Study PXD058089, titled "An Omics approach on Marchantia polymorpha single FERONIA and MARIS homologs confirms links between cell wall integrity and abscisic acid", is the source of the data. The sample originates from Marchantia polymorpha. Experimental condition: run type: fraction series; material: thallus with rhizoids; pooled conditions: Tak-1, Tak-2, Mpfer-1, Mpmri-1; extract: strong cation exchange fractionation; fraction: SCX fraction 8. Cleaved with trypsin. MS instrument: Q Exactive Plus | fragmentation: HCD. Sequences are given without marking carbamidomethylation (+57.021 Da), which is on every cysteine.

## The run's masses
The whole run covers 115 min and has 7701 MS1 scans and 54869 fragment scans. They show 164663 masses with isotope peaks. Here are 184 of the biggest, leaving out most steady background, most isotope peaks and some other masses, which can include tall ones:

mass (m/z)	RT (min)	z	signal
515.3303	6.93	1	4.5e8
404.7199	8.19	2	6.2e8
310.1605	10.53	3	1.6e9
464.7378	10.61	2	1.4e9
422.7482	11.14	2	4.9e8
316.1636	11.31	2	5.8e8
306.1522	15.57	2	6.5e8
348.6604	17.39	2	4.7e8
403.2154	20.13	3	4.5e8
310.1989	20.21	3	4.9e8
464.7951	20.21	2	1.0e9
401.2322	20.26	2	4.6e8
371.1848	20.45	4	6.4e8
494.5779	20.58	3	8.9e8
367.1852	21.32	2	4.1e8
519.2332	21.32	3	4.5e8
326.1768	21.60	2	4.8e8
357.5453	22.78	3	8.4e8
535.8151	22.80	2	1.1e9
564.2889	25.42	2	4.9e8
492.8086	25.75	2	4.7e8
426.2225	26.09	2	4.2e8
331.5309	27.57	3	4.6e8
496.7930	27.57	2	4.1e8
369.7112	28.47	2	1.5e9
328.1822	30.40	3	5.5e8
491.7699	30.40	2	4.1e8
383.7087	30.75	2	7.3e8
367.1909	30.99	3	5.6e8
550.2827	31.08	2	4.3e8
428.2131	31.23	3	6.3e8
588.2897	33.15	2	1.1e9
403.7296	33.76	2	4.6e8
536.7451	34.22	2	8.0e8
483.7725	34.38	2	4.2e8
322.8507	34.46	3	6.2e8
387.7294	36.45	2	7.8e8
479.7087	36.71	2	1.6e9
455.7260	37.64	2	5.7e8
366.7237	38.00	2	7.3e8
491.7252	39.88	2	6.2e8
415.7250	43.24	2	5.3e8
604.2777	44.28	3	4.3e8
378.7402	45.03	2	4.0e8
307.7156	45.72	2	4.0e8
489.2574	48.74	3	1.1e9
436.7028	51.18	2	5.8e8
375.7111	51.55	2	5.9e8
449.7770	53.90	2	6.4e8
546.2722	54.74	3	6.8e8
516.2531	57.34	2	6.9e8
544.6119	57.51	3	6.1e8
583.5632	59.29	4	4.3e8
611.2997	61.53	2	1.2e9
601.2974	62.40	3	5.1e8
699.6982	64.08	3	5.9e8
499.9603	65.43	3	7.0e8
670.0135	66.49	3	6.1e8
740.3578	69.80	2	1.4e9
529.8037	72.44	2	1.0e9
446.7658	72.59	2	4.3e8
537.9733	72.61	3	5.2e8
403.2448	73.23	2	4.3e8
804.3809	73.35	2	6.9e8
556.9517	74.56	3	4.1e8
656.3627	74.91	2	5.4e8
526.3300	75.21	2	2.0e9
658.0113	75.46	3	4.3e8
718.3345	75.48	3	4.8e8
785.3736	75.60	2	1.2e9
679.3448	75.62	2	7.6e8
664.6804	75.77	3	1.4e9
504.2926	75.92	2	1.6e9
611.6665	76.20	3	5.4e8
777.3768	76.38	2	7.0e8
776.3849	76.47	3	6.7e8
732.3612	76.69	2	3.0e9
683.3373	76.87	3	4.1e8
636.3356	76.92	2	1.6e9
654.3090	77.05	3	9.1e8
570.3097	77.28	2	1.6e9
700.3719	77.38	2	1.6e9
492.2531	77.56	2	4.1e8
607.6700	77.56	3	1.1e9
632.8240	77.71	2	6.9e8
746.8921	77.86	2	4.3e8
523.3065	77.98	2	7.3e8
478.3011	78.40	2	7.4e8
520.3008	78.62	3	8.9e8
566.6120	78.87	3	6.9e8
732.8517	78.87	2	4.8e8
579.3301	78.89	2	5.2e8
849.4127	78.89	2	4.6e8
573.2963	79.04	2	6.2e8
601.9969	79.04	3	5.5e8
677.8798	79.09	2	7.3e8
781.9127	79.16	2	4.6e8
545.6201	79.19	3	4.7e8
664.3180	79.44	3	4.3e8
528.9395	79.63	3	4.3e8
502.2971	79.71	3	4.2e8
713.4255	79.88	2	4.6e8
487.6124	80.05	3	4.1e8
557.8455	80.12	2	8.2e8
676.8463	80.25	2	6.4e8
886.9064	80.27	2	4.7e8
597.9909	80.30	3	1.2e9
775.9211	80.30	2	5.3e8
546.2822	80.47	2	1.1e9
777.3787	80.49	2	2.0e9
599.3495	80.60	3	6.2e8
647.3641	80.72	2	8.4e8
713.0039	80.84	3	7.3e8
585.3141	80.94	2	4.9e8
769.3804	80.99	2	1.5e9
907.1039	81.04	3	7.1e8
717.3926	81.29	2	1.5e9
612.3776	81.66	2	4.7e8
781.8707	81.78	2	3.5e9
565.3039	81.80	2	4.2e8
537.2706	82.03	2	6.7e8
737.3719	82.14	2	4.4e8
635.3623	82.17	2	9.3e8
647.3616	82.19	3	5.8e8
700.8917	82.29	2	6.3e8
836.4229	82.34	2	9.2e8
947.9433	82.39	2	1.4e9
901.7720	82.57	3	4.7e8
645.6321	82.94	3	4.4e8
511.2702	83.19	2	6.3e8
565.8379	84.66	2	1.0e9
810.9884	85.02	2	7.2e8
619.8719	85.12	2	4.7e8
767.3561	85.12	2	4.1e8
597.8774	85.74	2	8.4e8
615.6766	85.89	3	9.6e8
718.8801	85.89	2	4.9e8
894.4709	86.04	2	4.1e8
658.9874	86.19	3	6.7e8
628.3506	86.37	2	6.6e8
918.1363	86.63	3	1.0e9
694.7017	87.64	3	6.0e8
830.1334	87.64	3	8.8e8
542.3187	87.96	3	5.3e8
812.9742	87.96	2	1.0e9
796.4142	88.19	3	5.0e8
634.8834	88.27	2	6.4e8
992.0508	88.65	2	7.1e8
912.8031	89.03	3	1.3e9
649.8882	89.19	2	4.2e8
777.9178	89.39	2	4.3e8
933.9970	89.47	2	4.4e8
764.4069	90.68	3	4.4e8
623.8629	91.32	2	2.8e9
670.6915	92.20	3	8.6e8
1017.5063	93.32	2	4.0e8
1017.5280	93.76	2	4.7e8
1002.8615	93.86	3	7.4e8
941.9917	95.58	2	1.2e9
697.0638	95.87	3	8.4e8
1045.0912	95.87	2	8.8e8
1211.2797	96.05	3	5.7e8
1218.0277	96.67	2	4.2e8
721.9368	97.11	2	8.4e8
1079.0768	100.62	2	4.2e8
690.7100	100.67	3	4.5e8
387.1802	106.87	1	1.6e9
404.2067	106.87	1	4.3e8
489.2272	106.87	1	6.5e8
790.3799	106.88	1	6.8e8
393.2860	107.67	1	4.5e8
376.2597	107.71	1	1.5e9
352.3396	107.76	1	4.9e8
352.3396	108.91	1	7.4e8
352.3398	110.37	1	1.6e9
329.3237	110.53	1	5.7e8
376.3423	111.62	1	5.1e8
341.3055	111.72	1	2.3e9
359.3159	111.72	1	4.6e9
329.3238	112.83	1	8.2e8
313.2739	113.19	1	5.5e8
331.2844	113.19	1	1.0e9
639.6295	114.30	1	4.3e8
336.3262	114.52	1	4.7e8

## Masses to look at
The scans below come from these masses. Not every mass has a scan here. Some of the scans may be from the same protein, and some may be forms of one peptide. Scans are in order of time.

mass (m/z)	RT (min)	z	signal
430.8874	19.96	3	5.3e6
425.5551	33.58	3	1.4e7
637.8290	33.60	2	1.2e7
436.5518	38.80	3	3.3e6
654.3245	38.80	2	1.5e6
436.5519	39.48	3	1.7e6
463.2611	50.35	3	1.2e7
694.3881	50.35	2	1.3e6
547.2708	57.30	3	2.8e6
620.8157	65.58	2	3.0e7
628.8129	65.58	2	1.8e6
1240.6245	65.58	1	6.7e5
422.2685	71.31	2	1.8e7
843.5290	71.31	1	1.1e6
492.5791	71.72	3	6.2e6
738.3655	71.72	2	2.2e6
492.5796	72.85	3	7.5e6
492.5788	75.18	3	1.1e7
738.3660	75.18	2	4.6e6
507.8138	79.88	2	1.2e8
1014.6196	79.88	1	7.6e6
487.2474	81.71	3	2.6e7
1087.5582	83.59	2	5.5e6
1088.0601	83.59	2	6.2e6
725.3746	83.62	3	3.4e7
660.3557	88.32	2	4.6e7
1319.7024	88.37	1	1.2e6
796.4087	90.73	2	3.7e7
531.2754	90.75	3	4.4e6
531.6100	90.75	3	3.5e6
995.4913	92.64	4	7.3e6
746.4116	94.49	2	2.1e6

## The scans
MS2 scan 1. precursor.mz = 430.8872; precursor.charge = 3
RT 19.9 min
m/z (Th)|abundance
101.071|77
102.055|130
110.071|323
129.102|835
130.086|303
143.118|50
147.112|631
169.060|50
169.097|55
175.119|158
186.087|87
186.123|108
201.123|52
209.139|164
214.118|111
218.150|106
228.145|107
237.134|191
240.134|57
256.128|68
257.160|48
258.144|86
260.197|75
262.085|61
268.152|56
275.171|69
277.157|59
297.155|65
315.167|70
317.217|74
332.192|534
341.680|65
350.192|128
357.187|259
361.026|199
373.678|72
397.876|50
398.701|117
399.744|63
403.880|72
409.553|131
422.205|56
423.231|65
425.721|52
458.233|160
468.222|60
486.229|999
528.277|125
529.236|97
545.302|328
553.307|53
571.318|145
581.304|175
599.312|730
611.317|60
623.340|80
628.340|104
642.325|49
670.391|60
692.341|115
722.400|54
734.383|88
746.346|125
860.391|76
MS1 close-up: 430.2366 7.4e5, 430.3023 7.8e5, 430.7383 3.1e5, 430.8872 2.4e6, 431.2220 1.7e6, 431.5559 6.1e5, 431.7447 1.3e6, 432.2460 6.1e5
Putative peptide: RAEELM(ox)NVGQK
Reliability: almost certain
Protein: Eukaryotic translation initiation factor 3 subunit A (Mp_4g02610, A0AAF6B5K3)
Fragment annotation:
y1: 147.11
y2: 275.17
y3: 332.19
y5: 545.30
y6: 692.34
b2: 228.15
b3: 357.19
b4: 486.23
b5: 599.31
b6: 746.35
b6^2+: 373.68
b7: 860.39
y1-H2O: 129.10
y1-NH3: 130.09
y2-H2O: 257.16
y2-NH3: 258.14
y3-NH3: 315.17
y5-NH3: 528.28
y6-CH4SO: 628.34
b4-H2O: 468.22
b5-H2O: 581.30
a4: 458.23
a5: 571.32
precursor-CH4SO^3+: 409.55
GQ internal: 186.09
NV-CO internal: 186.12
NV internal: 214.12
M(ox)N internal: 262.09
imm. Q: 101.07
imm. E: 102.06

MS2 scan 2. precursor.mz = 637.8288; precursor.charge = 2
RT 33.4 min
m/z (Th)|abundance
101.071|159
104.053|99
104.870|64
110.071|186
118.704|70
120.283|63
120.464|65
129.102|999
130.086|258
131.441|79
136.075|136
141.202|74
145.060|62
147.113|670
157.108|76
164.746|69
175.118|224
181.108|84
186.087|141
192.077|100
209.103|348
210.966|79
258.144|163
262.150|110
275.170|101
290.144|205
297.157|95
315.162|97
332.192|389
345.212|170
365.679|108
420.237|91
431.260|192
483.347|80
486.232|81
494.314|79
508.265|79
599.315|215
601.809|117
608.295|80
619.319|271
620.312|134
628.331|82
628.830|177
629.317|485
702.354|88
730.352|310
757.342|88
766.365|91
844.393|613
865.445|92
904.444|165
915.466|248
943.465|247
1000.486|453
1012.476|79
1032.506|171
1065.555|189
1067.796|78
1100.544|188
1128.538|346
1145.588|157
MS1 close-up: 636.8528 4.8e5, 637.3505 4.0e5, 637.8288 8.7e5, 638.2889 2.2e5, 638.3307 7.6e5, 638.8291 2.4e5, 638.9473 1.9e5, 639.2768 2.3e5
Compared with scan 1, the neutral mass is about 16.00 Da lighter. The peaks in common include scan 1's b4, b5, y1, y2 and y3. Moved by the same mass, divided by the ion's charge: scan 1's b6 to 730.35, b6^2+ to 365.68, b7 to 844.39.
Putative peptide: RAEELMNVGQK
Reliability: almost certain
Protein: Eukaryotic translation initiation factor 3 subunit A (Mp_4g02610, A0AAF6B5K3)
Fragment annotation:
y1: 147.11
y2: 275.17
y3: 332.19
y4: 431.26
b4: 486.23
b5: 599.32
b6: 730.35
b6^2+: 365.68
b7: 844.39
b8: 943.47
b9: 1000.49
b10: 1128.54
y1-H2O: 129.10
y1-NH3: 130.09
y2-NH3: 258.14
y3-NH3: 315.16
y10-H2O: 1100.54
a6: 702.35
a8: 915.47
precursor-H2O^2+: 628.83
precursor-NH3^2+: 629.32
GQ internal: 186.09
imm. Q: 101.07
imm. M: 104.05

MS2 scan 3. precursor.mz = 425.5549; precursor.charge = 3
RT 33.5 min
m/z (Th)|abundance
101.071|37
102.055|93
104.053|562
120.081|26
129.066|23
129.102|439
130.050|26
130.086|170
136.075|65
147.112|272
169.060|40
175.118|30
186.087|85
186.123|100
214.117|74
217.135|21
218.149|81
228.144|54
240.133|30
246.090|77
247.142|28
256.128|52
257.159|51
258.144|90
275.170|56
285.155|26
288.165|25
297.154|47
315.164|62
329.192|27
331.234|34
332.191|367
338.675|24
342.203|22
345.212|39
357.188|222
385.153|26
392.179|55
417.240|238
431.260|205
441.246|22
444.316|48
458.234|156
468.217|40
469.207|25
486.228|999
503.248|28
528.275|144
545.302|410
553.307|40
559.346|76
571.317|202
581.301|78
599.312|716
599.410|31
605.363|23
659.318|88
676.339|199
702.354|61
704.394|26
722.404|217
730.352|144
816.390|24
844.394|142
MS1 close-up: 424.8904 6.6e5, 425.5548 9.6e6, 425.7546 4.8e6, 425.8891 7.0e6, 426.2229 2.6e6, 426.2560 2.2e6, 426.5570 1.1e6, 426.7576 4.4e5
The same neutral mass as scan 2, at another charge and at about the same time. The peaks in common include scan 2's b4, b5, b6, b7, y1, y2, y3 and y4.
Putative peptide: RAEELMNVGQK
Reliability: almost certain
Protein: Eukaryotic translation initiation factor 3 subunit A (Mp_4g02610, A0AAF6B5K3)
Fragment annotation:
y1: 147.11
y2: 275.17
y3: 332.19
y4: 431.26
y5: 545.30
y6: 676.34
y6^2+: 338.68
b2: 228.14
b3: 357.19
b4: 486.23
b5: 599.31
b6: 730.35
b7: 844.39
y1-H2O: 129.10
y1-NH3: 130.09
y2-H2O: 257.16
y2-NH3: 258.14
y3-NH3: 315.16
y5-NH3: 528.28
y6-NH3: 659.32
b4-H2O: 468.22
b5-H2O: 581.30
a3: 329.19
a4: 458.23
a5: 571.32
a6: 702.35
GQ internal: 186.09
NV-CO internal: 186.12
NV internal: 214.12
MN internal: 246.09
VGQ internal: 285.16
imm. Q: 101.07
imm. E: 102.06
imm. M: 104.05
Probable co-eluting peptide: KYDLLAK, 2+, precursor 425.76. Ions: y2 218.15, y3 331.23, y4 444.32, y5 559.35, b6 704.39, y6 722.40

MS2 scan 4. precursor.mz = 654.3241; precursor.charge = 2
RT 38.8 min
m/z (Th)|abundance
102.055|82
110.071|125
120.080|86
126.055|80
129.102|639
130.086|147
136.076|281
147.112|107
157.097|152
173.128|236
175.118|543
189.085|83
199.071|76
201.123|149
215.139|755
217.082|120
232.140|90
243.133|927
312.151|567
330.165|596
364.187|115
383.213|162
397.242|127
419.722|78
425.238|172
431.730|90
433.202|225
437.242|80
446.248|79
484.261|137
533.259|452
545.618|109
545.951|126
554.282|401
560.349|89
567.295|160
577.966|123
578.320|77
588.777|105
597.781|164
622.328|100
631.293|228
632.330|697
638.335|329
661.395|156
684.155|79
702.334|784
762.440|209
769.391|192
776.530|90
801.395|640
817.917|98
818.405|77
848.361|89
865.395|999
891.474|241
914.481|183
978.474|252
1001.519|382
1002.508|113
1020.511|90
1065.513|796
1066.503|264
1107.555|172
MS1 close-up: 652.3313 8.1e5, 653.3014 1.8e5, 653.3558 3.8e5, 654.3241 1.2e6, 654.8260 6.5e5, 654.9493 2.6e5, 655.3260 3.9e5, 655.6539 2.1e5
Putative peptide: LESLYAM(ox)TAHR
Reliability: almost certain
Protein: Eukaryotic translation initiation factor 3 subunit A (Mp_4g02610, A0AAF6B5K3)
Fragment annotation:
y1: 175.12
y3: 383.21
y4: 484.26
y5: 631.29
y6: 702.33
y7: 865.40
y7^2+: 433.20
y8: 978.47
y9: 1065.51
y9^2+: 533.26
y10^2+: 597.78
b2: 243.13
b3: 330.17
y5-CH4SO: 567.30
y6-CH4SO: 638.34
y7-CH4SO: 801.40
y7-NH3: 848.36
y8-CH4SO: 914.48
y9-CH4SO: 1001.52
y10-H2O^2+: 588.78
b3-H2O: 312.15
b4-H2O: 425.24
a2: 215.14
SL-CO internal: 173.13
ES-CO internal: 189.09
ES-H2O internal: 199.07
SL internal: 201.12
ES internal: 217.08
SLY internal: 364.19
imm. E: 102.06
imm. H: 110.07
imm. Y: 136.08

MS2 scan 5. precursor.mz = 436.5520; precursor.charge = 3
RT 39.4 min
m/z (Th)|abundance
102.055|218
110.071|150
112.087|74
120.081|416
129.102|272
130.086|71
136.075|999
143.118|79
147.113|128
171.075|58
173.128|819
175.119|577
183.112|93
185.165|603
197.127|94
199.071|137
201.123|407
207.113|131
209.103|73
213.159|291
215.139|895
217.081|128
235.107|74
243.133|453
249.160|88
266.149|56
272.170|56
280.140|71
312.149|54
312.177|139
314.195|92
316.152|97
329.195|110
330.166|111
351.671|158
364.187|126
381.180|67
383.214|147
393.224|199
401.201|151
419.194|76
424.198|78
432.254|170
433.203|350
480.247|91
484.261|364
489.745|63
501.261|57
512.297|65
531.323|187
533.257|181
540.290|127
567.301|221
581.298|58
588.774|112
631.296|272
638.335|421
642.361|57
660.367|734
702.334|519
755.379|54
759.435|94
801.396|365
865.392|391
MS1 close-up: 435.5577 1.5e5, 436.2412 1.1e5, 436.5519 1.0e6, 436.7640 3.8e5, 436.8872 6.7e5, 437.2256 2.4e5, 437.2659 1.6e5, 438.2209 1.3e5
Same neutral mass as scan 4, at another charge. Recurring here: scan 4's y1, y3, y4, y5, y6, y7, y7^2+ and y9^2+.
Putative peptide: LESLYAM(ox)TAHR
Reliability: almost certain
Protein: Eukaryotic translation initiation factor 3 subunit A (Mp_4g02610, A0AAF6B5K3)
Fragment annotation:
y1: 175.12
y2: 312.18
y3: 383.21
y4: 484.26
y5: 631.30
y5^2+: 316.15
y6: 702.33
y6^2+: 351.67
y7: 865.39
y7^2+: 433.20
y8^2+: 489.75
y9^2+: 533.26
b2: 243.13
b3: 330.17
y5-CH4SO: 567.30
y6-CH4SO: 638.34
y7-CH4SO: 801.40
y7-CH4SO^2+: 401.20
y7-H2O^2+: 424.20
y9-CH4SO^2+: 501.26
y10-H2O^2+: 588.77
a2: 215.14
SL-CO internal: 173.13
SL-H2O internal: 183.11
ES-H2O internal: 199.07
SL internal: 201.12
YA-CO internal: 207.11
AH internal: 209.10
ES internal: 217.08
YA internal: 235.11
SLY internal: 364.19
imm. E: 102.06
imm. H: 110.07
imm. R-NH3: 112.09
imm. Y: 136.08

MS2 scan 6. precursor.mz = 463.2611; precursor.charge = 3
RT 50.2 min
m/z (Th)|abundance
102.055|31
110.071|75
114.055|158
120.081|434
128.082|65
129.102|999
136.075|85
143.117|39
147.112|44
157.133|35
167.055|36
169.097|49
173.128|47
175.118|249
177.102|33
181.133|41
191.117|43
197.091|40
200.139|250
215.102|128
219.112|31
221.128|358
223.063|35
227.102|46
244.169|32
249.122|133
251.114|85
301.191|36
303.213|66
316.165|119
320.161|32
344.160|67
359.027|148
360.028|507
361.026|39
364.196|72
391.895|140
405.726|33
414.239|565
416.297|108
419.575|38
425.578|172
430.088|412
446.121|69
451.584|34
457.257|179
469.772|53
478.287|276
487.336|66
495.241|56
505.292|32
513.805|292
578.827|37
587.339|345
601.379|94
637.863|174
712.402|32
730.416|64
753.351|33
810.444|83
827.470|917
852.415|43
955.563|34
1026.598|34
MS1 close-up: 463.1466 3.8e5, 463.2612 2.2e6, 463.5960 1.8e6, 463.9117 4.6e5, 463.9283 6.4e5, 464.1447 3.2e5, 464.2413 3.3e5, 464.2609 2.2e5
Putative peptide: (ac)-ATFAKPENALKR
Reliability: almost certain
Protein: Eukaryotic translation initiation factor 3 subunit A (Mp_4g02610, A0AAF6B5K3)
Fragment annotation:
y1: 175.12
y2: 303.21
y3: 416.30
y4: 487.34
y4^2+: 244.17
y5: 601.38
y5^2+: 301.19
y6: 730.42
y7: 827.47
y7^2+: 414.24
y8: 955.56
y8^2+: 478.29
y9: 1026.60
y9^2+: 513.81
y10^2+: 587.34
y10^3+: 391.90
y11^2+: 637.86
y11^3+: 425.58
b1: 114.06
b2: 215.10
y3-NH3^2+: 200.14
y6-H2O: 712.40
y7-NH3: 810.44
y7-NH3^2+: 405.73
y8-NH3^2+: 469.77
y9-NH3^2+: 505.29
y10-NH3^2+: 578.83
b2-H2O: 197.09
b3-H2O: 344.16
precursor-H2O^3+: 457.26
FA-CO internal: 191.12
FA internal: 219.11
TF-CO internal: 221.13
PE internal: 227.10
TF internal: 249.12
TFA internal: 320.16
imm. E: 102.06
imm. F: 120.08

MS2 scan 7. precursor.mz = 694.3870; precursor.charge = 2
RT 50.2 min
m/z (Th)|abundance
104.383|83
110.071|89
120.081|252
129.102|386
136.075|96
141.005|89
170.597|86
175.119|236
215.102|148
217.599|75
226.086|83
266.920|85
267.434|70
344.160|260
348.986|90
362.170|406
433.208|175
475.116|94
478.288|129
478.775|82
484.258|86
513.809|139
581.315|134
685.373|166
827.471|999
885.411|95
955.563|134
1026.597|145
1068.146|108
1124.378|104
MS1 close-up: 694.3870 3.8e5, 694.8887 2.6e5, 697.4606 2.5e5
The same neutral mass as scan 6, at another charge and at about the same time. Recurring here: scan 6's b2, y1, y7, y8, y8^2+, y9 and y9^2+.
Putative peptide: (ac)-ATFAKPENALKR
Reliability: highly likely
Protein: Eukaryotic translation initiation factor 3 subunit A (Mp_4g02610, A0AAF6B5K3)
Fragment annotation:
y1: 175.12
y7: 827.47
y8: 955.56
y8^2+: 478.29
y9: 1026.60
y9^2+: 513.81
b2: 215.10
b3: 362.17
b4: 433.21
b3-H2O: 344.16
precursor-H2O^2+: 685.37
imm. F: 120.08

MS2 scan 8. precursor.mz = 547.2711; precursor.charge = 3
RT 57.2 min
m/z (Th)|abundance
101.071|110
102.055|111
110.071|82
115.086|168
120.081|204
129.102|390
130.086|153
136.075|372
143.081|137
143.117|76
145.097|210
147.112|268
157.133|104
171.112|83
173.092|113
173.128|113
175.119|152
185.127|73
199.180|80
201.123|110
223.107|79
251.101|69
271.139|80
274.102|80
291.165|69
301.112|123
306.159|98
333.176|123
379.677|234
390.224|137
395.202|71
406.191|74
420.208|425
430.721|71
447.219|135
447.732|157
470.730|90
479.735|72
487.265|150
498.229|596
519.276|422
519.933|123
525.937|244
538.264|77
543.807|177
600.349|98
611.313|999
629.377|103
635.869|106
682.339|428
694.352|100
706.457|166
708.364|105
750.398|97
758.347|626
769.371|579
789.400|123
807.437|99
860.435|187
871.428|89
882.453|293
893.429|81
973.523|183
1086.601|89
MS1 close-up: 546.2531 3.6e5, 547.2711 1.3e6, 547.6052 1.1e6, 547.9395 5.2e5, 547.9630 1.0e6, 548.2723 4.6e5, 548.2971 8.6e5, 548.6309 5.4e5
Putative peptide: RPEDLM(ox)LSYVSGEK
Reliability: almost certain
Protein: Eukaryotic translation initiation factor 3 subunit A (Mp_4g02610, A0AAF6B5K3)
Fragment annotation:
y1: 147.11
y3: 333.18
y4: 420.21
y5: 519.28
y6: 682.34
y7: 769.37
y8: 882.45
b4: 498.23
b5: 611.31
b5^2+: 306.16
b6: 758.35
b6^2+: 379.68
b7: 871.43
b8^2+: 479.74
y1-H2O: 129.10
y1-NH3: 130.09
b6-CH4SO: 694.35
b7-CH4SO: 807.44
b8-H2O^2+: 470.73
precursor-CH4SO^3+: 525.94
LS-CO internal: 173.13
LS internal: 201.12
SY-CO internal: 223.11
SY internal: 251.10
SGE internal: 274.10
imm. E: 102.06
imm. Y: 136.08
Probable co-eluting peptide: AANDAIILACGATKPR, 3+, precursor 547.96. Ions: b2 143.08, y1 175.12, y7 789.40, y8 860.44, y9 973.52, y10 1086.60

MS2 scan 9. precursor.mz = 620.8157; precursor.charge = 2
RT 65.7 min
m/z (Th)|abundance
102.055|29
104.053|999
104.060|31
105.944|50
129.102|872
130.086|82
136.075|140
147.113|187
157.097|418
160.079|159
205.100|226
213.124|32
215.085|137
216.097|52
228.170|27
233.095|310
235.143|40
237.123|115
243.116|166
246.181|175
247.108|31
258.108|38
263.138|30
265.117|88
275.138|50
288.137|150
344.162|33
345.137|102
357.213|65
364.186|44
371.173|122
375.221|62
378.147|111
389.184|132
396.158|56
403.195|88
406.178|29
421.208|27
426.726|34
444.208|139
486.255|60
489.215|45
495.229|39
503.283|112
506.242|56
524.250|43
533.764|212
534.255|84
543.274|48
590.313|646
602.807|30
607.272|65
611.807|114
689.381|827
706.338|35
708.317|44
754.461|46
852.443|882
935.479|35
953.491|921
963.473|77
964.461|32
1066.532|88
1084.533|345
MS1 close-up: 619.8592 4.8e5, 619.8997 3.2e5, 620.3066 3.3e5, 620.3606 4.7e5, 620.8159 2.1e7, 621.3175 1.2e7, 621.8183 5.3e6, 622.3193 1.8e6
Putative peptide: GVMTYVSQEVK
Reliability: almost certain
Protein: Eukaryotic translation initiation factor 3 subunit A (Mp_4g02610, A0AAF6B5K3)
Fragment annotation:
y1: 147.11
y2: 246.18
y3: 375.22
y4: 503.28
y5: 590.31
y6: 689.38
y7: 852.44
y7^2+: 426.73
y8: 953.49
y9: 1084.53
b2: 157.10
b3: 288.14
b4: 389.18
y1-NH3: 130.09
y2-H2O: 228.17
y3-H2O: 357.21
y4-NH3: 486.26
y8-H2O: 935.48
y9-H2O^2+: 533.76
y9-NH3^2+: 534.26
b4-H2O: 371.17
a2: 129.10
precursor-H2O^2+: 611.81
MT-CO internal: 205.10
MT-H2O internal: 215.09
SQ internal: 216.10
MT internal: 233.10
YV-CO internal: 235.14
TY-CO internal: 237.12
TY-H2O internal: 247.11
QE internal: 258.11
YV internal: 263.14
TY internal: 265.12
SQE internal: 345.14
TYV internal: 364.19
MTY-H2O internal: 378.15
MTY internal: 396.16
VSQE internal: 444.21
VMTY internal: 495.23
imm. E: 102.06
imm. M: 104.05
imm. Y: 136.08

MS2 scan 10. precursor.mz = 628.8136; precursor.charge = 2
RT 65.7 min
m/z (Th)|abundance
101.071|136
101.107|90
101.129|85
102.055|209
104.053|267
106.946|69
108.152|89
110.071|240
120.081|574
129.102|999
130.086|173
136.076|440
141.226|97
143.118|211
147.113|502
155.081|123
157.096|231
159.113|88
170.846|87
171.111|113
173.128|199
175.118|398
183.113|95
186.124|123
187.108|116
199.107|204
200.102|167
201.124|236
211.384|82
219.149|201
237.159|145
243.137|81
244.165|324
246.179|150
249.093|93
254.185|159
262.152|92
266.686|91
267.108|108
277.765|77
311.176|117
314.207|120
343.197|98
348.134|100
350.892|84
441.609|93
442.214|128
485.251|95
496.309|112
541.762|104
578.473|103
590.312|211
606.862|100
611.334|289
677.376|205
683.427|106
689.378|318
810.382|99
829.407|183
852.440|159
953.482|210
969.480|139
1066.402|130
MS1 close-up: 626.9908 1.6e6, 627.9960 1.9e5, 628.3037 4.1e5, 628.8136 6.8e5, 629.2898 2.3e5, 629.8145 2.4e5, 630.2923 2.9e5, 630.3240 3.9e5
Relative to scan 9, the neutral mass is about 16.00 Da heavier. Shared peaks include that scan's b2, y1, y2, y5, y6, y7 and y8.
Putative peptide: GVM(ox)TYVSQEVK
Reliability: almost certain
Protein: Eukaryotic translation initiation factor 3 subunit A (Mp_4g02610, A0AAF6B5K3)
Fragment annotation:
y1: 147.11
y2: 246.18
y5: 590.31
y6: 689.38
y7: 852.44
y8: 953.48
b2: 157.10
y1-NH3: 130.09
y9-H2O^2+: 541.76
a2: 129.10
imm. Q: 101.07
imm. K: 101.11
imm. E: 102.06
imm. M: 104.05
imm. Y: 136.08

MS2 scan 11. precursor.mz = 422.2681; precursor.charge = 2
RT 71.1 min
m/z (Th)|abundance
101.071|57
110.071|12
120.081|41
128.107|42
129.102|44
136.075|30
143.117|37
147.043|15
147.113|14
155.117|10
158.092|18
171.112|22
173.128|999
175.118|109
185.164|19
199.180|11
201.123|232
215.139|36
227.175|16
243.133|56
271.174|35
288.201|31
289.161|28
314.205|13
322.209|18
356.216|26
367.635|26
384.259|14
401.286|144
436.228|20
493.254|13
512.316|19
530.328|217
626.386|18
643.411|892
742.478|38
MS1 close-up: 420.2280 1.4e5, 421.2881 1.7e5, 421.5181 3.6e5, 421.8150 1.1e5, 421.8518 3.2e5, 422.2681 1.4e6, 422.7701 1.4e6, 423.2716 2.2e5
Putative peptide: TVLEILR
Reliability: highly likely
Protein: Eukaryotic translation initiation factor 3 subunit A (Mp_4g02610, A0AAF6B5K3)
Fragment annotation:
y1: 175.12
y2: 288.20
y3: 401.29
y4: 530.33
y5: 643.41
y5^2+: 322.21
y6: 742.48
b2: 201.12
b3: 314.21
y1-NH3: 158.09
y2-NH3: 271.17
y3-NH3: 384.26
y4-H2O: 512.32
y5-NH3: 626.39
a2: 173.13
IL-CO internal: 199.18
LE-CO internal: 215.14
IL internal: 227.18
LE internal: 243.13
LEI internal: 356.22

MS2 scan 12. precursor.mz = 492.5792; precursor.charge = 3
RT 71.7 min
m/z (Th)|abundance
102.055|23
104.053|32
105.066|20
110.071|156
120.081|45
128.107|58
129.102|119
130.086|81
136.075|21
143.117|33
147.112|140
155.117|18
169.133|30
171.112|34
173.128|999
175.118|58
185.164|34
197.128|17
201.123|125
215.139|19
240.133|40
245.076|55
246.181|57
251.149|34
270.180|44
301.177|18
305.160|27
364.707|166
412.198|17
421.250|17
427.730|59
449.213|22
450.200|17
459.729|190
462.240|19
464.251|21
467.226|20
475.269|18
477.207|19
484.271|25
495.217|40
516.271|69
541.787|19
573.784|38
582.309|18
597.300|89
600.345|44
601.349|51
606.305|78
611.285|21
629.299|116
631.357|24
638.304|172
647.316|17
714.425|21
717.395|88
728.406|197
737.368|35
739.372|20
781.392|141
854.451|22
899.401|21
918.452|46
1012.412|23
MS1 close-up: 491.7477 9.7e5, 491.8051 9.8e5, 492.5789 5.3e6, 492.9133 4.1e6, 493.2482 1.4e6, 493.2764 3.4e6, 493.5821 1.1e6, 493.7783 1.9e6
Putative peptide: SIEDIHGLM(ox)SMVK
Reliability: highly likely
Not ruled out: SIEDIHGLMSM(ox)VK [less likely]
Protein: Eukaryotic translation initiation factor 3 subunit A (Mp_4g02610, A0AAF6B5K3)
Fragment annotation for the leading candidate:
y1: 147.11
y2: 246.18
y4: 464.25
y5: 611.29
y7: 781.39
y8: 918.45
y8^2+: 459.73
y9^2+: 516.27
y10^2+: 573.78
y11^2+: 638.30
b2: 201.12
y1-H2O: 129.10
y1-NH3: 130.09
y7-CH4SO: 717.40
y8-CH4SO: 854.45
y8-CH4SO^2+: 427.73
y9-CH4SO^2+: 484.27
y10-CH4SO^2+: 541.79
y11-CH4SO^2+: 606.31
y11-H2O^2+: 629.30
a2: 173.13
GL-CO internal: 143.12
GL internal: 171.11
ED internal: 245.08
IH internal: 251.15
EDIH internal: 495.22
imm. E: 102.06
imm. M: 104.05
imm. H: 110.07

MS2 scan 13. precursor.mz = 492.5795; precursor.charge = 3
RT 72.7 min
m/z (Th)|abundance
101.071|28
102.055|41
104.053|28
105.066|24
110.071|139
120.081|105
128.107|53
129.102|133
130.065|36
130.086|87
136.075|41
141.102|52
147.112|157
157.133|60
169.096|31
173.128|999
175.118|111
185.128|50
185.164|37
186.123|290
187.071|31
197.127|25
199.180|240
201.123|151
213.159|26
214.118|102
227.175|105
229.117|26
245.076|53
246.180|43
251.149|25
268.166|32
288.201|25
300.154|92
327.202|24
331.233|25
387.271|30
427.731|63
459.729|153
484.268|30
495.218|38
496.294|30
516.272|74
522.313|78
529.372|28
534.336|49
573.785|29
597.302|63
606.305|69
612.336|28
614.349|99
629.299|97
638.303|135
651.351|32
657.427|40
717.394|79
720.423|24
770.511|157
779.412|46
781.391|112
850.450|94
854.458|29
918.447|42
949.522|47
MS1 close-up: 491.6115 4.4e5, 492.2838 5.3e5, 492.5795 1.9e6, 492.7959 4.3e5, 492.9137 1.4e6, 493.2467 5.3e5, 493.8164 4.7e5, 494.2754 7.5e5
Same precursor as scan 12. Recurring here: that scan's y1, y2, y7, y8, y8^2+, y9^2+, y10^2+ and y11^2+.
Putative peptide: SIEDIHGLM(ox)SMVK
Reliability: more likely than not
Not ruled out: SIEDIHGLMSM(ox)VK [less likely]
Protein: Eukaryotic translation initiation factor 3 subunit A (Mp_4g02610, A0AAF6B5K3)
Fragment annotation for the leading candidate:
y1: 147.11
y2: 246.18
y7: 781.39
y8: 918.45
y8^2+: 459.73
y9^2+: 516.27
y10^2+: 573.79
y11^2+: 638.30
b2: 201.12
y1-H2O: 129.10
y1-NH3: 130.09
y7-CH4SO: 717.39
y8-CH4SO: 854.46
y8-CH4SO^2+: 427.73
y9-CH4SO^2+: 484.27
y11-CH4SO^2+: 606.31
y11-H2O^2+: 629.30
a2: 173.13
DI internal: 229.12
ED internal: 245.08
IH internal: 251.15
EDIH internal: 495.22
imm. E: 102.06
imm. M: 104.05
imm. H: 110.07
Probable co-eluting peptide: ILDAIVAQEPLHR, 3+, precursor 492.28. Ions: y1 175.12, b2 227.18, y4 522.31, y5 651.35, y6 779.41, y7 850.45, y8 949.52

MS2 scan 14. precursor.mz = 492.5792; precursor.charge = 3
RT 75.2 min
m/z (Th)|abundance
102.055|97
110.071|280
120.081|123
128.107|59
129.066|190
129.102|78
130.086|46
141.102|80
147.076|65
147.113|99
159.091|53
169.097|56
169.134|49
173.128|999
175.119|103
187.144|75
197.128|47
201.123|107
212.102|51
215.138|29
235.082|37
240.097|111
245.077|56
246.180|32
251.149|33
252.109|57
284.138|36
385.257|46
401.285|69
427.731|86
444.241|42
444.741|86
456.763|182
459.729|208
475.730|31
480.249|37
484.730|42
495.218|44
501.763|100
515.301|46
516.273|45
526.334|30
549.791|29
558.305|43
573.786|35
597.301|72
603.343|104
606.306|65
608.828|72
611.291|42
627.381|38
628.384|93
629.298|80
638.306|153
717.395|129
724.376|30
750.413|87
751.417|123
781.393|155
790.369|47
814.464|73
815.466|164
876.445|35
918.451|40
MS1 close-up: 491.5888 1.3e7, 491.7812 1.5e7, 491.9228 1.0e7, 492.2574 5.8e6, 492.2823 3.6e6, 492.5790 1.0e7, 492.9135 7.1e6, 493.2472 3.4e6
The same precursor as scan 12, but 3 min later. A modification may sit on another residue here, which would move the fragments between the two sites. Shared peaks include scan 12's y2, y5, y7, y8, y8^2+, y9^2+, y10^2+ and y11^2+.
Putative peptide: SIEDIHGLMSM(ox)VK
Reliability: highly likely
Not ruled out: SIEDIHGLM(ox)SMVK [less likely]
Protein: Eukaryotic translation initiation factor 3 subunit A (Mp_4g02610, A0AAF6B5K3)
Fragment annotation for the leading candidate:
y1: 147.11
y2: 246.18
y4: 480.25
y5: 611.29
y6: 724.38
y7: 781.39
y8: 918.45
y8^2+: 459.73
y9^2+: 516.27
y10^2+: 573.79
y11^2+: 638.31
b2: 201.12
y1-H2O: 129.10
y1-NH3: 130.09
y7-CH4SO: 717.40
y8-CH4SO^2+: 427.73
y11-CH4SO^2+: 606.31
y11-H2O^2+: 629.30
a2: 173.13
ED internal: 245.08
IH internal: 251.15
EDIH internal: 495.22
imm. E: 102.06
imm. H: 110.07

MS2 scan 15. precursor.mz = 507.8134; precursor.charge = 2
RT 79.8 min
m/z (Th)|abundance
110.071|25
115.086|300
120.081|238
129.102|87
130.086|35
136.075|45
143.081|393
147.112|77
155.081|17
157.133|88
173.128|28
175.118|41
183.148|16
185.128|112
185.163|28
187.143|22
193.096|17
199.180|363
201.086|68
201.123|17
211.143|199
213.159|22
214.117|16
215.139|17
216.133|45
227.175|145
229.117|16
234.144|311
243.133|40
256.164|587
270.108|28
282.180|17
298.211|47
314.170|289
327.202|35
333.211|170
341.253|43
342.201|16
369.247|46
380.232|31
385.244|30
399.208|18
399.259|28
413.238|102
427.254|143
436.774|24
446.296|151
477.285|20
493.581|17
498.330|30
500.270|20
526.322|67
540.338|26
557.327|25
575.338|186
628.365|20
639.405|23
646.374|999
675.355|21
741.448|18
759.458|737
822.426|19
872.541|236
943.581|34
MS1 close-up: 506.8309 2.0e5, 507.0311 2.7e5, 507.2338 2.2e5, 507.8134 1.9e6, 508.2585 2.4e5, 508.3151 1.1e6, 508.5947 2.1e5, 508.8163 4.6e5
Putative peptide: AALLAELVSK
Reliability: almost certain
Protein: Eukaryotic translation initiation factor 3 subunit A (Mp_4g02610, A0AAF6B5K3)
Fragment annotation:
y1: 147.11
y2: 234.14
y3: 333.21
y4: 446.30
y5: 575.34
y6: 646.37
y7: 759.46
y7^2+: 380.23
y8: 872.54
y8^2+: 436.77
y9: 943.58
b2: 143.08
b3: 256.16
b4: 369.25
y1-H2O: 129.10
y1-NH3: 130.09
y2-H2O: 216.13
y5-H2O: 557.33
y6-H2O: 628.37
y7-H2O: 741.45
a2: 115.09
a4: 341.25
AL-CO internal: 157.13
AL internal: 185.13
LV-CO internal: 185.16
LL-CO internal: 199.18
AE internal: 201.09
LV internal: 213.16
EL-CO internal: 215.14
LL internal: 227.18
EL internal: 243.13
ALL internal: 298.21
LAE internal: 314.17
ELV internal: 342.20
AELV internal: 413.24
LLAE internal: 427.25

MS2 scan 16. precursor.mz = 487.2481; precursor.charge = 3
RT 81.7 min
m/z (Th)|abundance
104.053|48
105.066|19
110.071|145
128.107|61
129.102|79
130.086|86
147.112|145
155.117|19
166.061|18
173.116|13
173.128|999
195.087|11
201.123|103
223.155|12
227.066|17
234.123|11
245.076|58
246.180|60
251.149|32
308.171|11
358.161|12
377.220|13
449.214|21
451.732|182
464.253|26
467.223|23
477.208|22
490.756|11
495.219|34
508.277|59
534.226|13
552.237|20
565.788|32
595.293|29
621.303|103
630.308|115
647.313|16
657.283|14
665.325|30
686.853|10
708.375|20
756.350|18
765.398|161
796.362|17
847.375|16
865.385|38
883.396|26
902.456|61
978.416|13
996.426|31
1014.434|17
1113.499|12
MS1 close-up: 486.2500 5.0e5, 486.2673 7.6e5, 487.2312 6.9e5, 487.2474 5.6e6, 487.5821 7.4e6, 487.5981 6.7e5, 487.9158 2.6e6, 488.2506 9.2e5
Against scan 12, the neutral mass is about 15.99 Da lighter. The peaks in common include scan 12's b2, y1, y2 and y4. Shifted by that mass, divided by the ion's charge: that scan's y5 to 595.29, y7 to 765.40, y8 to 902.46, y8^2+ to 451.73, y9^2+ to 508.28.
Putative peptide: SIEDIHGLMSMVK
Reliability: almost certain
Protein: Eukaryotic translation initiation factor 3 subunit A (Mp_4g02610, A0AAF6B5K3)
Fragment annotation:
y1: 147.11
y2: 246.18
y3: 377.22
y4: 464.25
y5: 595.29
y6: 708.38
y7: 765.40
y8: 902.46
y8^2+: 451.73
y9^2+: 508.28
y10^2+: 565.79
y11^2+: 630.31
y12^2+: 686.85
b2: 201.12
y1-H2O: 129.10
y1-NH3: 130.09
y11-H2O^2+: 621.30
a2: 173.13
HG internal: 195.09
IH-CO internal: 223.16
ED-H2O internal: 227.07
ED internal: 245.08
IH internal: 251.15
IHG internal: 308.17
IED internal: 358.16
EDIH internal: 495.22
imm. M: 104.05
imm. H: 110.07

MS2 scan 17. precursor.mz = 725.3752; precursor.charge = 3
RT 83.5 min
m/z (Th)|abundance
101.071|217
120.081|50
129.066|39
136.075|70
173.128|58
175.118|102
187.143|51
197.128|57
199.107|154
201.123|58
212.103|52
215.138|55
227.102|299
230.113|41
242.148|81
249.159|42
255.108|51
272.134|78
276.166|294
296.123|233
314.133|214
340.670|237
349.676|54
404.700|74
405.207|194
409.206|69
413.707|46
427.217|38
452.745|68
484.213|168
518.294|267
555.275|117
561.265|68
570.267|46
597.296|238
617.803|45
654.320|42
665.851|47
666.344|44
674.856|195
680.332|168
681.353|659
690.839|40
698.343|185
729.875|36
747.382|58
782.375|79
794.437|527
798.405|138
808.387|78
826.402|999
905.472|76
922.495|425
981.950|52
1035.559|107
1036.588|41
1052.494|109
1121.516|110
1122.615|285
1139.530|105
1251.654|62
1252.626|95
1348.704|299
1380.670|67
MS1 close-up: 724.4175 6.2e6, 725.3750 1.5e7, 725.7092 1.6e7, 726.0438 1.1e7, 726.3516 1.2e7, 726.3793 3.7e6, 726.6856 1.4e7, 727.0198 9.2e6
Putative peptide: DRPDLTQPESLQLYLETR
Reliability: almost certain
Protein: Eukaryotic translation initiation factor 3 subunit A (Mp_4g02610, A0AAF6B5K3)
Fragment annotation:
y1: 175.12
y2: 276.17
y3: 405.21
y4: 518.29
y5: 681.35
y6: 794.44
y7: 922.50
y9: 1122.62
y10: 1251.65
y11: 1348.70
y11^2+: 674.86
b2: 272.13
b4: 484.21
b5: 597.30
b6: 698.34
b6^2+: 349.68
b7: 826.40
b7^2+: 413.71
b9: 1052.49
b10: 1139.53
b10^2+: 570.27
b12: 1380.67
b12^2+: 690.84
b13^2+: 747.38
y7-NH3: 905.47
y7-H2O^2+: 452.75
y11-H2O^2+: 665.85
y11-NH3^2+: 666.34
y12-H2O^2+: 729.88
b2-NH3: 255.11
b6-H2O: 680.33
b6-H2O^2+: 340.67
b7-H2O: 808.39
b7-H2O^2+: 404.70
b10-H2O: 1121.52
b10-H2O^2+: 561.27
b11-H2O^2+: 617.80
a7: 798.41
SL-CO internal: 173.13
LT-CO internal: 187.14
LT-H2O internal: 197.13
PE-CO internal: 199.11
SL internal: 201.12
TQ-H2O internal: 212.10
LT internal: 215.14
PE internal: 227.10
TQ internal: 230.11
LQ internal: 242.15
PES-H2O internal: 296.12
PES internal: 314.13
PDLT internal: 427.22
PDLTQ internal: 555.28
imm. Q: 101.07
imm. Y: 136.08

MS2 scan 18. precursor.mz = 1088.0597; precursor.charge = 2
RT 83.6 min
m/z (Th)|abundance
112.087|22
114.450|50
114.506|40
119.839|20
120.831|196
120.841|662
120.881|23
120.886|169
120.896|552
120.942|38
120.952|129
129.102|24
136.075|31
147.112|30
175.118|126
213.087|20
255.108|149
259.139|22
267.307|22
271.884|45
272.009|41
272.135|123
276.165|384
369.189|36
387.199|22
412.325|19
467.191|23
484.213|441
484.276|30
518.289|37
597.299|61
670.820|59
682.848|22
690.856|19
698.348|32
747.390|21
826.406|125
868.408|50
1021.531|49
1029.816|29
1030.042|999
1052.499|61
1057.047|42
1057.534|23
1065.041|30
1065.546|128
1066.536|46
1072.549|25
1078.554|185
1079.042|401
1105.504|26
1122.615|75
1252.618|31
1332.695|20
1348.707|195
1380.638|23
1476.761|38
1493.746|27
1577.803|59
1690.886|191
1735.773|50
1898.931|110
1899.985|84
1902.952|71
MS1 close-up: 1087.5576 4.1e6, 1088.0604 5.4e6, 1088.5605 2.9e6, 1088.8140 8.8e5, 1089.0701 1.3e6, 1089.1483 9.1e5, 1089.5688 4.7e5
Putative peptide: DRPDLTQPESLQLYLETR as its M+1 isotope
Reliability: almost certain
Protein: Eukaryotic translation initiation factor 3 subunit A (Mp_4g02610, A0AAF6B5K3)
Fragment annotation:
y1: 175.12
y2: 276.17
y4: 518.29
y9: 1122.62
y11: 1348.71
y12: 1476.76
y13: 1577.80
y14: 1690.89
y16: 1902.95
y17^2+: 1030.04
b2: 272.14
b3: 369.19
b4: 484.21
b5: 597.30
b6: 698.35
b7: 826.41
b9: 1052.50
b11: 1252.62
b13: 1493.75
b13^2+: 747.39
b16: 1898.93
y2-NH3: 259.14
y3-H2O: 387.20
y17-NH3^2+: 1021.53
b2-NH3: 255.11
b4-NH3: 467.19
precursor-H2O^2+: 1078.55
precursor-NH3^2+: 1079.04
PD internal: 213.09
imm. R-NH3: 112.09
imm. Y: 136.08

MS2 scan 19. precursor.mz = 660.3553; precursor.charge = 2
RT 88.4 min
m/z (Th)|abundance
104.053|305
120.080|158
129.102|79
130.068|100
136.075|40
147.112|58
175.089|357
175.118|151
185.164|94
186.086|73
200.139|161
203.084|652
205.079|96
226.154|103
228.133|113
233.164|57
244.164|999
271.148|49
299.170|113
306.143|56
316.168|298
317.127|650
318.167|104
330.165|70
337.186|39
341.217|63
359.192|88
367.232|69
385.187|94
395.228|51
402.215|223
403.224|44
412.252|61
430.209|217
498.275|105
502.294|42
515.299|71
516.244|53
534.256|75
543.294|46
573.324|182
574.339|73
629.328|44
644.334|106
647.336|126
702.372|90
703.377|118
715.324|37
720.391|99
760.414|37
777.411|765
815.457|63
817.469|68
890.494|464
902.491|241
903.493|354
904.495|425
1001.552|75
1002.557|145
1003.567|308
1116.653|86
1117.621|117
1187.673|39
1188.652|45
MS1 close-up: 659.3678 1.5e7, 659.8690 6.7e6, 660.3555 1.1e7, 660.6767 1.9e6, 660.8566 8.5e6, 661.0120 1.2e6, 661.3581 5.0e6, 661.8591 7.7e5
Putative peptide: MANLLGFTLDPK
Reliability: almost certain
Protein: Eukaryotic translation initiation factor 3 subunit A (Mp_4g02610, A0AAF6B5K3)
Fragment annotation:
y1: 147.11
y2: 244.16
y3: 359.19
y5: 573.32
y6: 720.39
y7: 777.41
y8: 890.49
y9^2+: 502.29
y10: 1117.62
y11: 1188.65
b2: 203.08
b3: 317.13
b4: 430.21
b5: 543.29
y1-H2O: 129.10
y2-H2O: 226.15
a2: 175.09
a4: 402.22
a5: 515.30
AN internal: 186.09
NL-CO internal: 200.14
NL internal: 228.13
ANL internal: 299.17
GFT internal: 306.14
TLD internal: 330.17
NLL internal: 341.22
ANLL internal: 412.25
imm. M: 104.05
imm. F: 120.08

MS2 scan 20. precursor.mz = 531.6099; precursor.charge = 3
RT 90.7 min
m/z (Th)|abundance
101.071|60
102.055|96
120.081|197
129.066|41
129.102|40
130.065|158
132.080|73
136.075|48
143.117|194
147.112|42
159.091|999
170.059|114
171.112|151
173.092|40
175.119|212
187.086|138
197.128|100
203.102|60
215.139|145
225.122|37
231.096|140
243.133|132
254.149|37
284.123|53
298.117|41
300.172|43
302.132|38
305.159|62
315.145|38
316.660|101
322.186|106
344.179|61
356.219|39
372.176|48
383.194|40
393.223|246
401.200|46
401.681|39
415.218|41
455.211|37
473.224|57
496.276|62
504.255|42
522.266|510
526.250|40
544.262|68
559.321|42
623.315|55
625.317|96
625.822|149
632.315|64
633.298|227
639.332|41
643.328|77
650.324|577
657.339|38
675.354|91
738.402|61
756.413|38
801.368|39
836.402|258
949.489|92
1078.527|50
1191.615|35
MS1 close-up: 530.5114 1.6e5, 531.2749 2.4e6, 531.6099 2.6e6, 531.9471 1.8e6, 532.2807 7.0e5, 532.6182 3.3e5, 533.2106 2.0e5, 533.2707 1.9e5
Putative peptide: VATELELWQEAFR as its M+1 isotope
Reliability: almost certain
Protein: Eukaryotic translation initiation factor 3 subunit A (Mp_4g02610, A0AAF6B5K3)
Fragment annotation:
y1: 175.12
y2: 322.19
y3: 393.22
y4: 522.27
y5: 650.32
y6: 836.40
y7: 949.49
y8: 1078.53
y9: 1191.62
b2: 171.11
b4: 401.20
b6: 643.33
b7: 756.41
y2-NH3: 305.16
y4-H2O: 504.26
y5-H2O: 632.32
y5-NH3: 633.30
y5-H2O^2+: 316.66
b3-H2O: 254.15
b4-H2O: 383.19
b5-H2O: 496.28
b6-H2O: 625.32
b7-H2O: 738.40
a2: 143.12
AT internal: 173.09
TE-CO internal: 203.10
EL-CO internal: 215.14
EL-H2O internal: 225.12
TE internal: 231.10
EL internal: 243.13
ATE-H2O internal: 284.12
LW internal: 300.17
ATE internal: 302.13
WQ internal: 315.15
TEL internal: 344.18
LEL internal: 356.22
ELE internal: 372.18
ATEL internal: 415.22
TELE internal: 473.22
imm. Q: 101.07
imm. E: 102.06
imm. F: 120.08
imm. W: 159.09

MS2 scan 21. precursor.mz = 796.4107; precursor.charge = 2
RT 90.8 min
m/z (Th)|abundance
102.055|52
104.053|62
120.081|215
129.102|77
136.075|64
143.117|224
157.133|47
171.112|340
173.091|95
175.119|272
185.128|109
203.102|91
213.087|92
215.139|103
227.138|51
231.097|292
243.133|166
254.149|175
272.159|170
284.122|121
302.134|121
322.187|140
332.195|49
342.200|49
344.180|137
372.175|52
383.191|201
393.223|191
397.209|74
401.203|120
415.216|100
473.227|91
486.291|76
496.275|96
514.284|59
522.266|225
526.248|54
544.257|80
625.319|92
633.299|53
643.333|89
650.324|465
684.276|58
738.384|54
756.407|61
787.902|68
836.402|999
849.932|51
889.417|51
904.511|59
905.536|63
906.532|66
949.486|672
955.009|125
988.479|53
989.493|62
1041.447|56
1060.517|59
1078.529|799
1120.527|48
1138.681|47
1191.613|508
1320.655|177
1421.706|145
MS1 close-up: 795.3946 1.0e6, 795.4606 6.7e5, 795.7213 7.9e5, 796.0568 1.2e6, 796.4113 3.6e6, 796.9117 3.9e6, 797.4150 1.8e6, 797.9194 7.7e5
Putative peptide: VATELELWQEAFR
Reliability: almost certain
Protein: Eukaryotic translation initiation factor 3 subunit A (Mp_4g02610, A0AAF6B5K3)
Fragment annotation:
y1: 175.12
y2: 322.19
y3: 393.22
y4: 522.27
y5: 650.32
y6: 836.40
y7: 949.49
y8: 1078.53
y9: 1191.61
y10: 1320.66
y11: 1421.71
b2: 171.11
b3: 272.16
b4: 401.20
b5: 514.28
b6: 643.33
b7: 756.41
y5-NH3: 633.30
y8-H2O: 1060.52
b3-H2O: 254.15
b4-H2O: 383.19
b5-H2O: 496.28
b6-H2O: 625.32
a2: 143.12
a5: 486.29
AT internal: 173.09
TE-CO internal: 203.10
TE-H2O internal: 213.09
EL-CO internal: 215.14
TE internal: 231.10
EL internal: 243.13
ATE-H2O internal: 284.12
ATE internal: 302.13
TEL internal: 344.18
ELE internal: 372.18
ATEL internal: 415.22
imm. E: 102.06
imm. F: 120.08

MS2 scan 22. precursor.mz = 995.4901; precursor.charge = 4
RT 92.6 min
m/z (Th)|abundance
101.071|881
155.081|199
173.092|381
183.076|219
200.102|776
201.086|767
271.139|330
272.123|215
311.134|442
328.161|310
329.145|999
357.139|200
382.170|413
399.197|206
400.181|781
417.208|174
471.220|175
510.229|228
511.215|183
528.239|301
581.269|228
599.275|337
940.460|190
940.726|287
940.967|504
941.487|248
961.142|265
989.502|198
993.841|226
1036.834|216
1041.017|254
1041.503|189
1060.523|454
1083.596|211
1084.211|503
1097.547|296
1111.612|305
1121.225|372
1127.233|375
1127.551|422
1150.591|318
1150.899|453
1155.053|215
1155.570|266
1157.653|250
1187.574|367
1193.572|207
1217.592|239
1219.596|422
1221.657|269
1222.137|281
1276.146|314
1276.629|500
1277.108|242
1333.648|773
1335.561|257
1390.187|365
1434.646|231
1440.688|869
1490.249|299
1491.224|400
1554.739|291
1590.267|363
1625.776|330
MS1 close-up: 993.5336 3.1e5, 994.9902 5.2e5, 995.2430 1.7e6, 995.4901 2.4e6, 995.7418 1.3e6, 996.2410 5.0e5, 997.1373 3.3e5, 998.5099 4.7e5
Putative peptide: AEQAQAQAAEVTLDIEDLEAEKRPEDLMLSYVSGEK as its M+2 isotope
Reliability: highly likely
Protein: Eukaryotic translation initiation factor 3 subunit A (Mp_4g02610, A0AAF6B5K3)
Fragment annotation:
y16^2+: 940.97
y18^2+: 1041.02
y19^2+: 1097.55
y20^2+: 1155.05
y21^2+: 1219.60
y22^2+: 1276.15
y23^2+: 1333.65
y24^2+: 1390.19
y25^2+: 1440.69
y26^2+: 1490.25
y26^3+: 993.84
y27^2+: 1554.74
y27^3+: 1036.83
y28^2+: 1590.27
y28^3+: 1060.52
y29^2+: 1625.78
y29^3+: 1084.21
y31^3+: 1150.59
b2: 201.09
b3: 329.15
b4: 400.18
b5: 528.24
b6: 599.28
b2-H2O: 183.08
b3-H2O: 311.13
b4-H2O: 382.17
b5-H2O: 510.23
b5-NH3: 511.22
b6-H2O: 581.27
a2: 173.09
QA internal: 200.10
AQA internal: 271.14
AAE internal: 272.12
QAQ internal: 328.16
QAQA internal: 399.20
imm. Q: 101.07

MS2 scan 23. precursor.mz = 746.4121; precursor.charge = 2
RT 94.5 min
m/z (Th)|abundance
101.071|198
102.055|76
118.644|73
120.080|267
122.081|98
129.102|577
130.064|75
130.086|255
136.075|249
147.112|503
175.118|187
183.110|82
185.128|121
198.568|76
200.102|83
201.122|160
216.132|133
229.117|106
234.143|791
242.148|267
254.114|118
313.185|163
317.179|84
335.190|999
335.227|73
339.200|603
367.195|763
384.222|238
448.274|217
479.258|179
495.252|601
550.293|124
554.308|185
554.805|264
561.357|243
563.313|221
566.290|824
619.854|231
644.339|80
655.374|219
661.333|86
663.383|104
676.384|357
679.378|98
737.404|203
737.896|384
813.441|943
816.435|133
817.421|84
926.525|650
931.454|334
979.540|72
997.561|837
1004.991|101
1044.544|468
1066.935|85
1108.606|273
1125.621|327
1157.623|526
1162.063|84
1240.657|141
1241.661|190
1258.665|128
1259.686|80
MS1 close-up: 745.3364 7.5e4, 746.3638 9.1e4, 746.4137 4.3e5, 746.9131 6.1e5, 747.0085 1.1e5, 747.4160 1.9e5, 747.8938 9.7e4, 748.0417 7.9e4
Putative peptide: (pyro)-QAALQALHDLITSK
Reliability: almost certain
Protein: Eukaryotic translation initiation factor 3 subunit A (Mp_4g02610, A0AAF6B5K3)
Fragment annotation:
y1: 147.11
y2: 234.14
y3: 335.19
y4: 448.27
y5: 561.36
y6: 676.38
y7: 813.44
y8: 926.53
y9: 997.56
y10: 1125.62
y10^2+: 563.31
y11^2+: 619.85
y12^2+: 655.37
b3: 254.11
b4: 367.20
b5: 495.25
b6: 566.29
b7: 679.38
b8: 816.44
b9: 931.45
b10: 1044.54
b11: 1157.62
b12: 1258.67
y1-H2O: 129.10
y1-NH3: 130.09
y2-H2O: 216.13
y3-H2O: 317.18
y10-H2O^2+: 554.31
y10-NH3^2+: 554.81
b12-H2O: 1240.66
a4: 339.20
precursor-H2O^2+: 737.40
precursor-NH3^2+: 737.90
AL internal: 185.13
QA internal: 200.10
DL-CO internal: 201.12
DL internal: 229.12
LQ internal: 242.15
ALQ internal: 313.19
AALQ internal: 384.22
LHDL internal: 479.26
imm. Q: 101.07
b12-H2O 13C: 1241.66

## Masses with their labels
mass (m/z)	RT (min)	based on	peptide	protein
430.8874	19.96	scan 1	RAEELM(ox)NVGQK	Eukaryotic translation initiation factor 3 subunit A (A0AAF6B5K3)
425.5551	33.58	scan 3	RAEELMNVGQK	Eukaryotic translation initiation factor 3 subunit A (A0AAF6B5K3)
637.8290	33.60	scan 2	RAEELMNVGQK	Eukaryotic translation initiation factor 3 subunit A (A0AAF6B5K3)
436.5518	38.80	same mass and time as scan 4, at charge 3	LESLYAM(ox)TAHR	Eukaryotic translation initiation factor 3 subunit A (A0AAF6B5K3)
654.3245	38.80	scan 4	LESLYAM(ox)TAHR	Eukaryotic translation initiation factor 3 subunit A (A0AAF6B5K3)
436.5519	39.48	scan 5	LESLYAM(ox)TAHR	Eukaryotic translation initiation factor 3 subunit A (A0AAF6B5K3)
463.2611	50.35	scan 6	(ac)-ATFAKPENALKR	Eukaryotic translation initiation factor 3 subunit A (A0AAF6B5K3)
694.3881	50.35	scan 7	(ac)-ATFAKPENALKR	Eukaryotic translation initiation factor 3 subunit A (A0AAF6B5K3)
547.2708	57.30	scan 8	RPEDLM(ox)LSYVSGEK	Eukaryotic translation initiation factor 3 subunit A (A0AAF6B5K3)
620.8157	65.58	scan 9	GVMTYVSQEVK	Eukaryotic translation initiation factor 3 subunit A (A0AAF6B5K3)
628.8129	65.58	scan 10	GVM(ox)TYVSQEVK	Eukaryotic translation initiation factor 3 subunit A (A0AAF6B5K3)
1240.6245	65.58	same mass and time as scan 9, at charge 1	GVMTYVSQEVK	Eukaryotic translation initiation factor 3 subunit A (A0AAF6B5K3)
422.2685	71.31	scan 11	TVLEILR	Eukaryotic translation initiation factor 3 subunit A (A0AAF6B5K3)
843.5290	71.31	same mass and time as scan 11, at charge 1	TVLEILR	Eukaryotic translation initiation factor 3 subunit A (A0AAF6B5K3)
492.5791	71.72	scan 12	SIEDIHGLM(ox)SMVK (site uncertain)	Eukaryotic translation initiation factor 3 subunit A (A0AAF6B5K3)
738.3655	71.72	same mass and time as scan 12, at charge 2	SIEDIHGLM(ox)SMVK (site uncertain)	Eukaryotic translation initiation factor 3 subunit A (A0AAF6B5K3)
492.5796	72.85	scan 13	SIEDIHGLM(ox)SMVK (site uncertain)	Eukaryotic translation initiation factor 3 subunit A (A0AAF6B5K3)
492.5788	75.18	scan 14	SIEDIHGLMSM(ox)VK (site uncertain)	Eukaryotic translation initiation factor 3 subunit A (A0AAF6B5K3)
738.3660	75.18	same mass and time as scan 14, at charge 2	SIEDIHGLMSM(ox)VK (site uncertain)	Eukaryotic translation initiation factor 3 subunit A (A0AAF6B5K3)
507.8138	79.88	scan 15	AALLAELVSK	Eukaryotic translation initiation factor 3 subunit A (A0AAF6B5K3)
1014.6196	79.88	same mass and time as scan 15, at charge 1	AALLAELVSK	Eukaryotic translation initiation factor 3 subunit A (A0AAF6B5K3)
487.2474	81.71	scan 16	SIEDIHGLMSMVK	Eukaryotic translation initiation factor 3 subunit A (A0AAF6B5K3)
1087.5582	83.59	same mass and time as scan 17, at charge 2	DRPDLTQPESLQLYLETR	Eukaryotic translation initiation factor 3 subunit A (A0AAF6B5K3)
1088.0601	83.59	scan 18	DRPDLTQPESLQLYLETR as its M+1 isotope	Eukaryotic translation initiation factor 3 subunit A (A0AAF6B5K3)
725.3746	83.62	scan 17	DRPDLTQPESLQLYLETR	Eukaryotic translation initiation factor 3 subunit A (A0AAF6B5K3)
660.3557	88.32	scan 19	MANLLGFTLDPK	Eukaryotic translation initiation factor 3 subunit A (A0AAF6B5K3)
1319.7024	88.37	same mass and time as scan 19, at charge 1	MANLLGFTLDPK	Eukaryotic translation initiation factor 3 subunit A (A0AAF6B5K3)
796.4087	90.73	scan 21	VATELELWQEAFR	Eukaryotic translation initiation factor 3 subunit A (A0AAF6B5K3)
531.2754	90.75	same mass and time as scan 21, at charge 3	VATELELWQEAFR	Eukaryotic translation initiation factor 3 subunit A (A0AAF6B5K3)
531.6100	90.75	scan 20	VATELELWQEAFR as its M+1 isotope	Eukaryotic translation initiation factor 3 subunit A (A0AAF6B5K3)
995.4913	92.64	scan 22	AEQAQAQAAEVTLDIEDLEAEKRPEDLMLSYVSGEK as its M+2 isotope	Eukaryotic translation initiation factor 3 subunit A (A0AAF6B5K3)
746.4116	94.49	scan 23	(pyro)-QAALQALHDLITSK	Eukaryotic translation initiation factor 3 subunit A (A0AAF6B5K3)

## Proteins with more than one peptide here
- Scans 1, 2, 3, 4, 5, 6, 7, 8, 9, 10, 11, 12, 13, 14, 15, 16, 17, 18, 19, 20, 21, 22 and 23: 13 peptides of Eukaryotic translation initiation factor 3 subunit A (Mp_4g02610, A0AAF6B5K3). These scans cover residues 2-37, 100-135, 158-164, 169-179, 215-232, 238-263, 352-363 and 373-393 of its 1094 residues.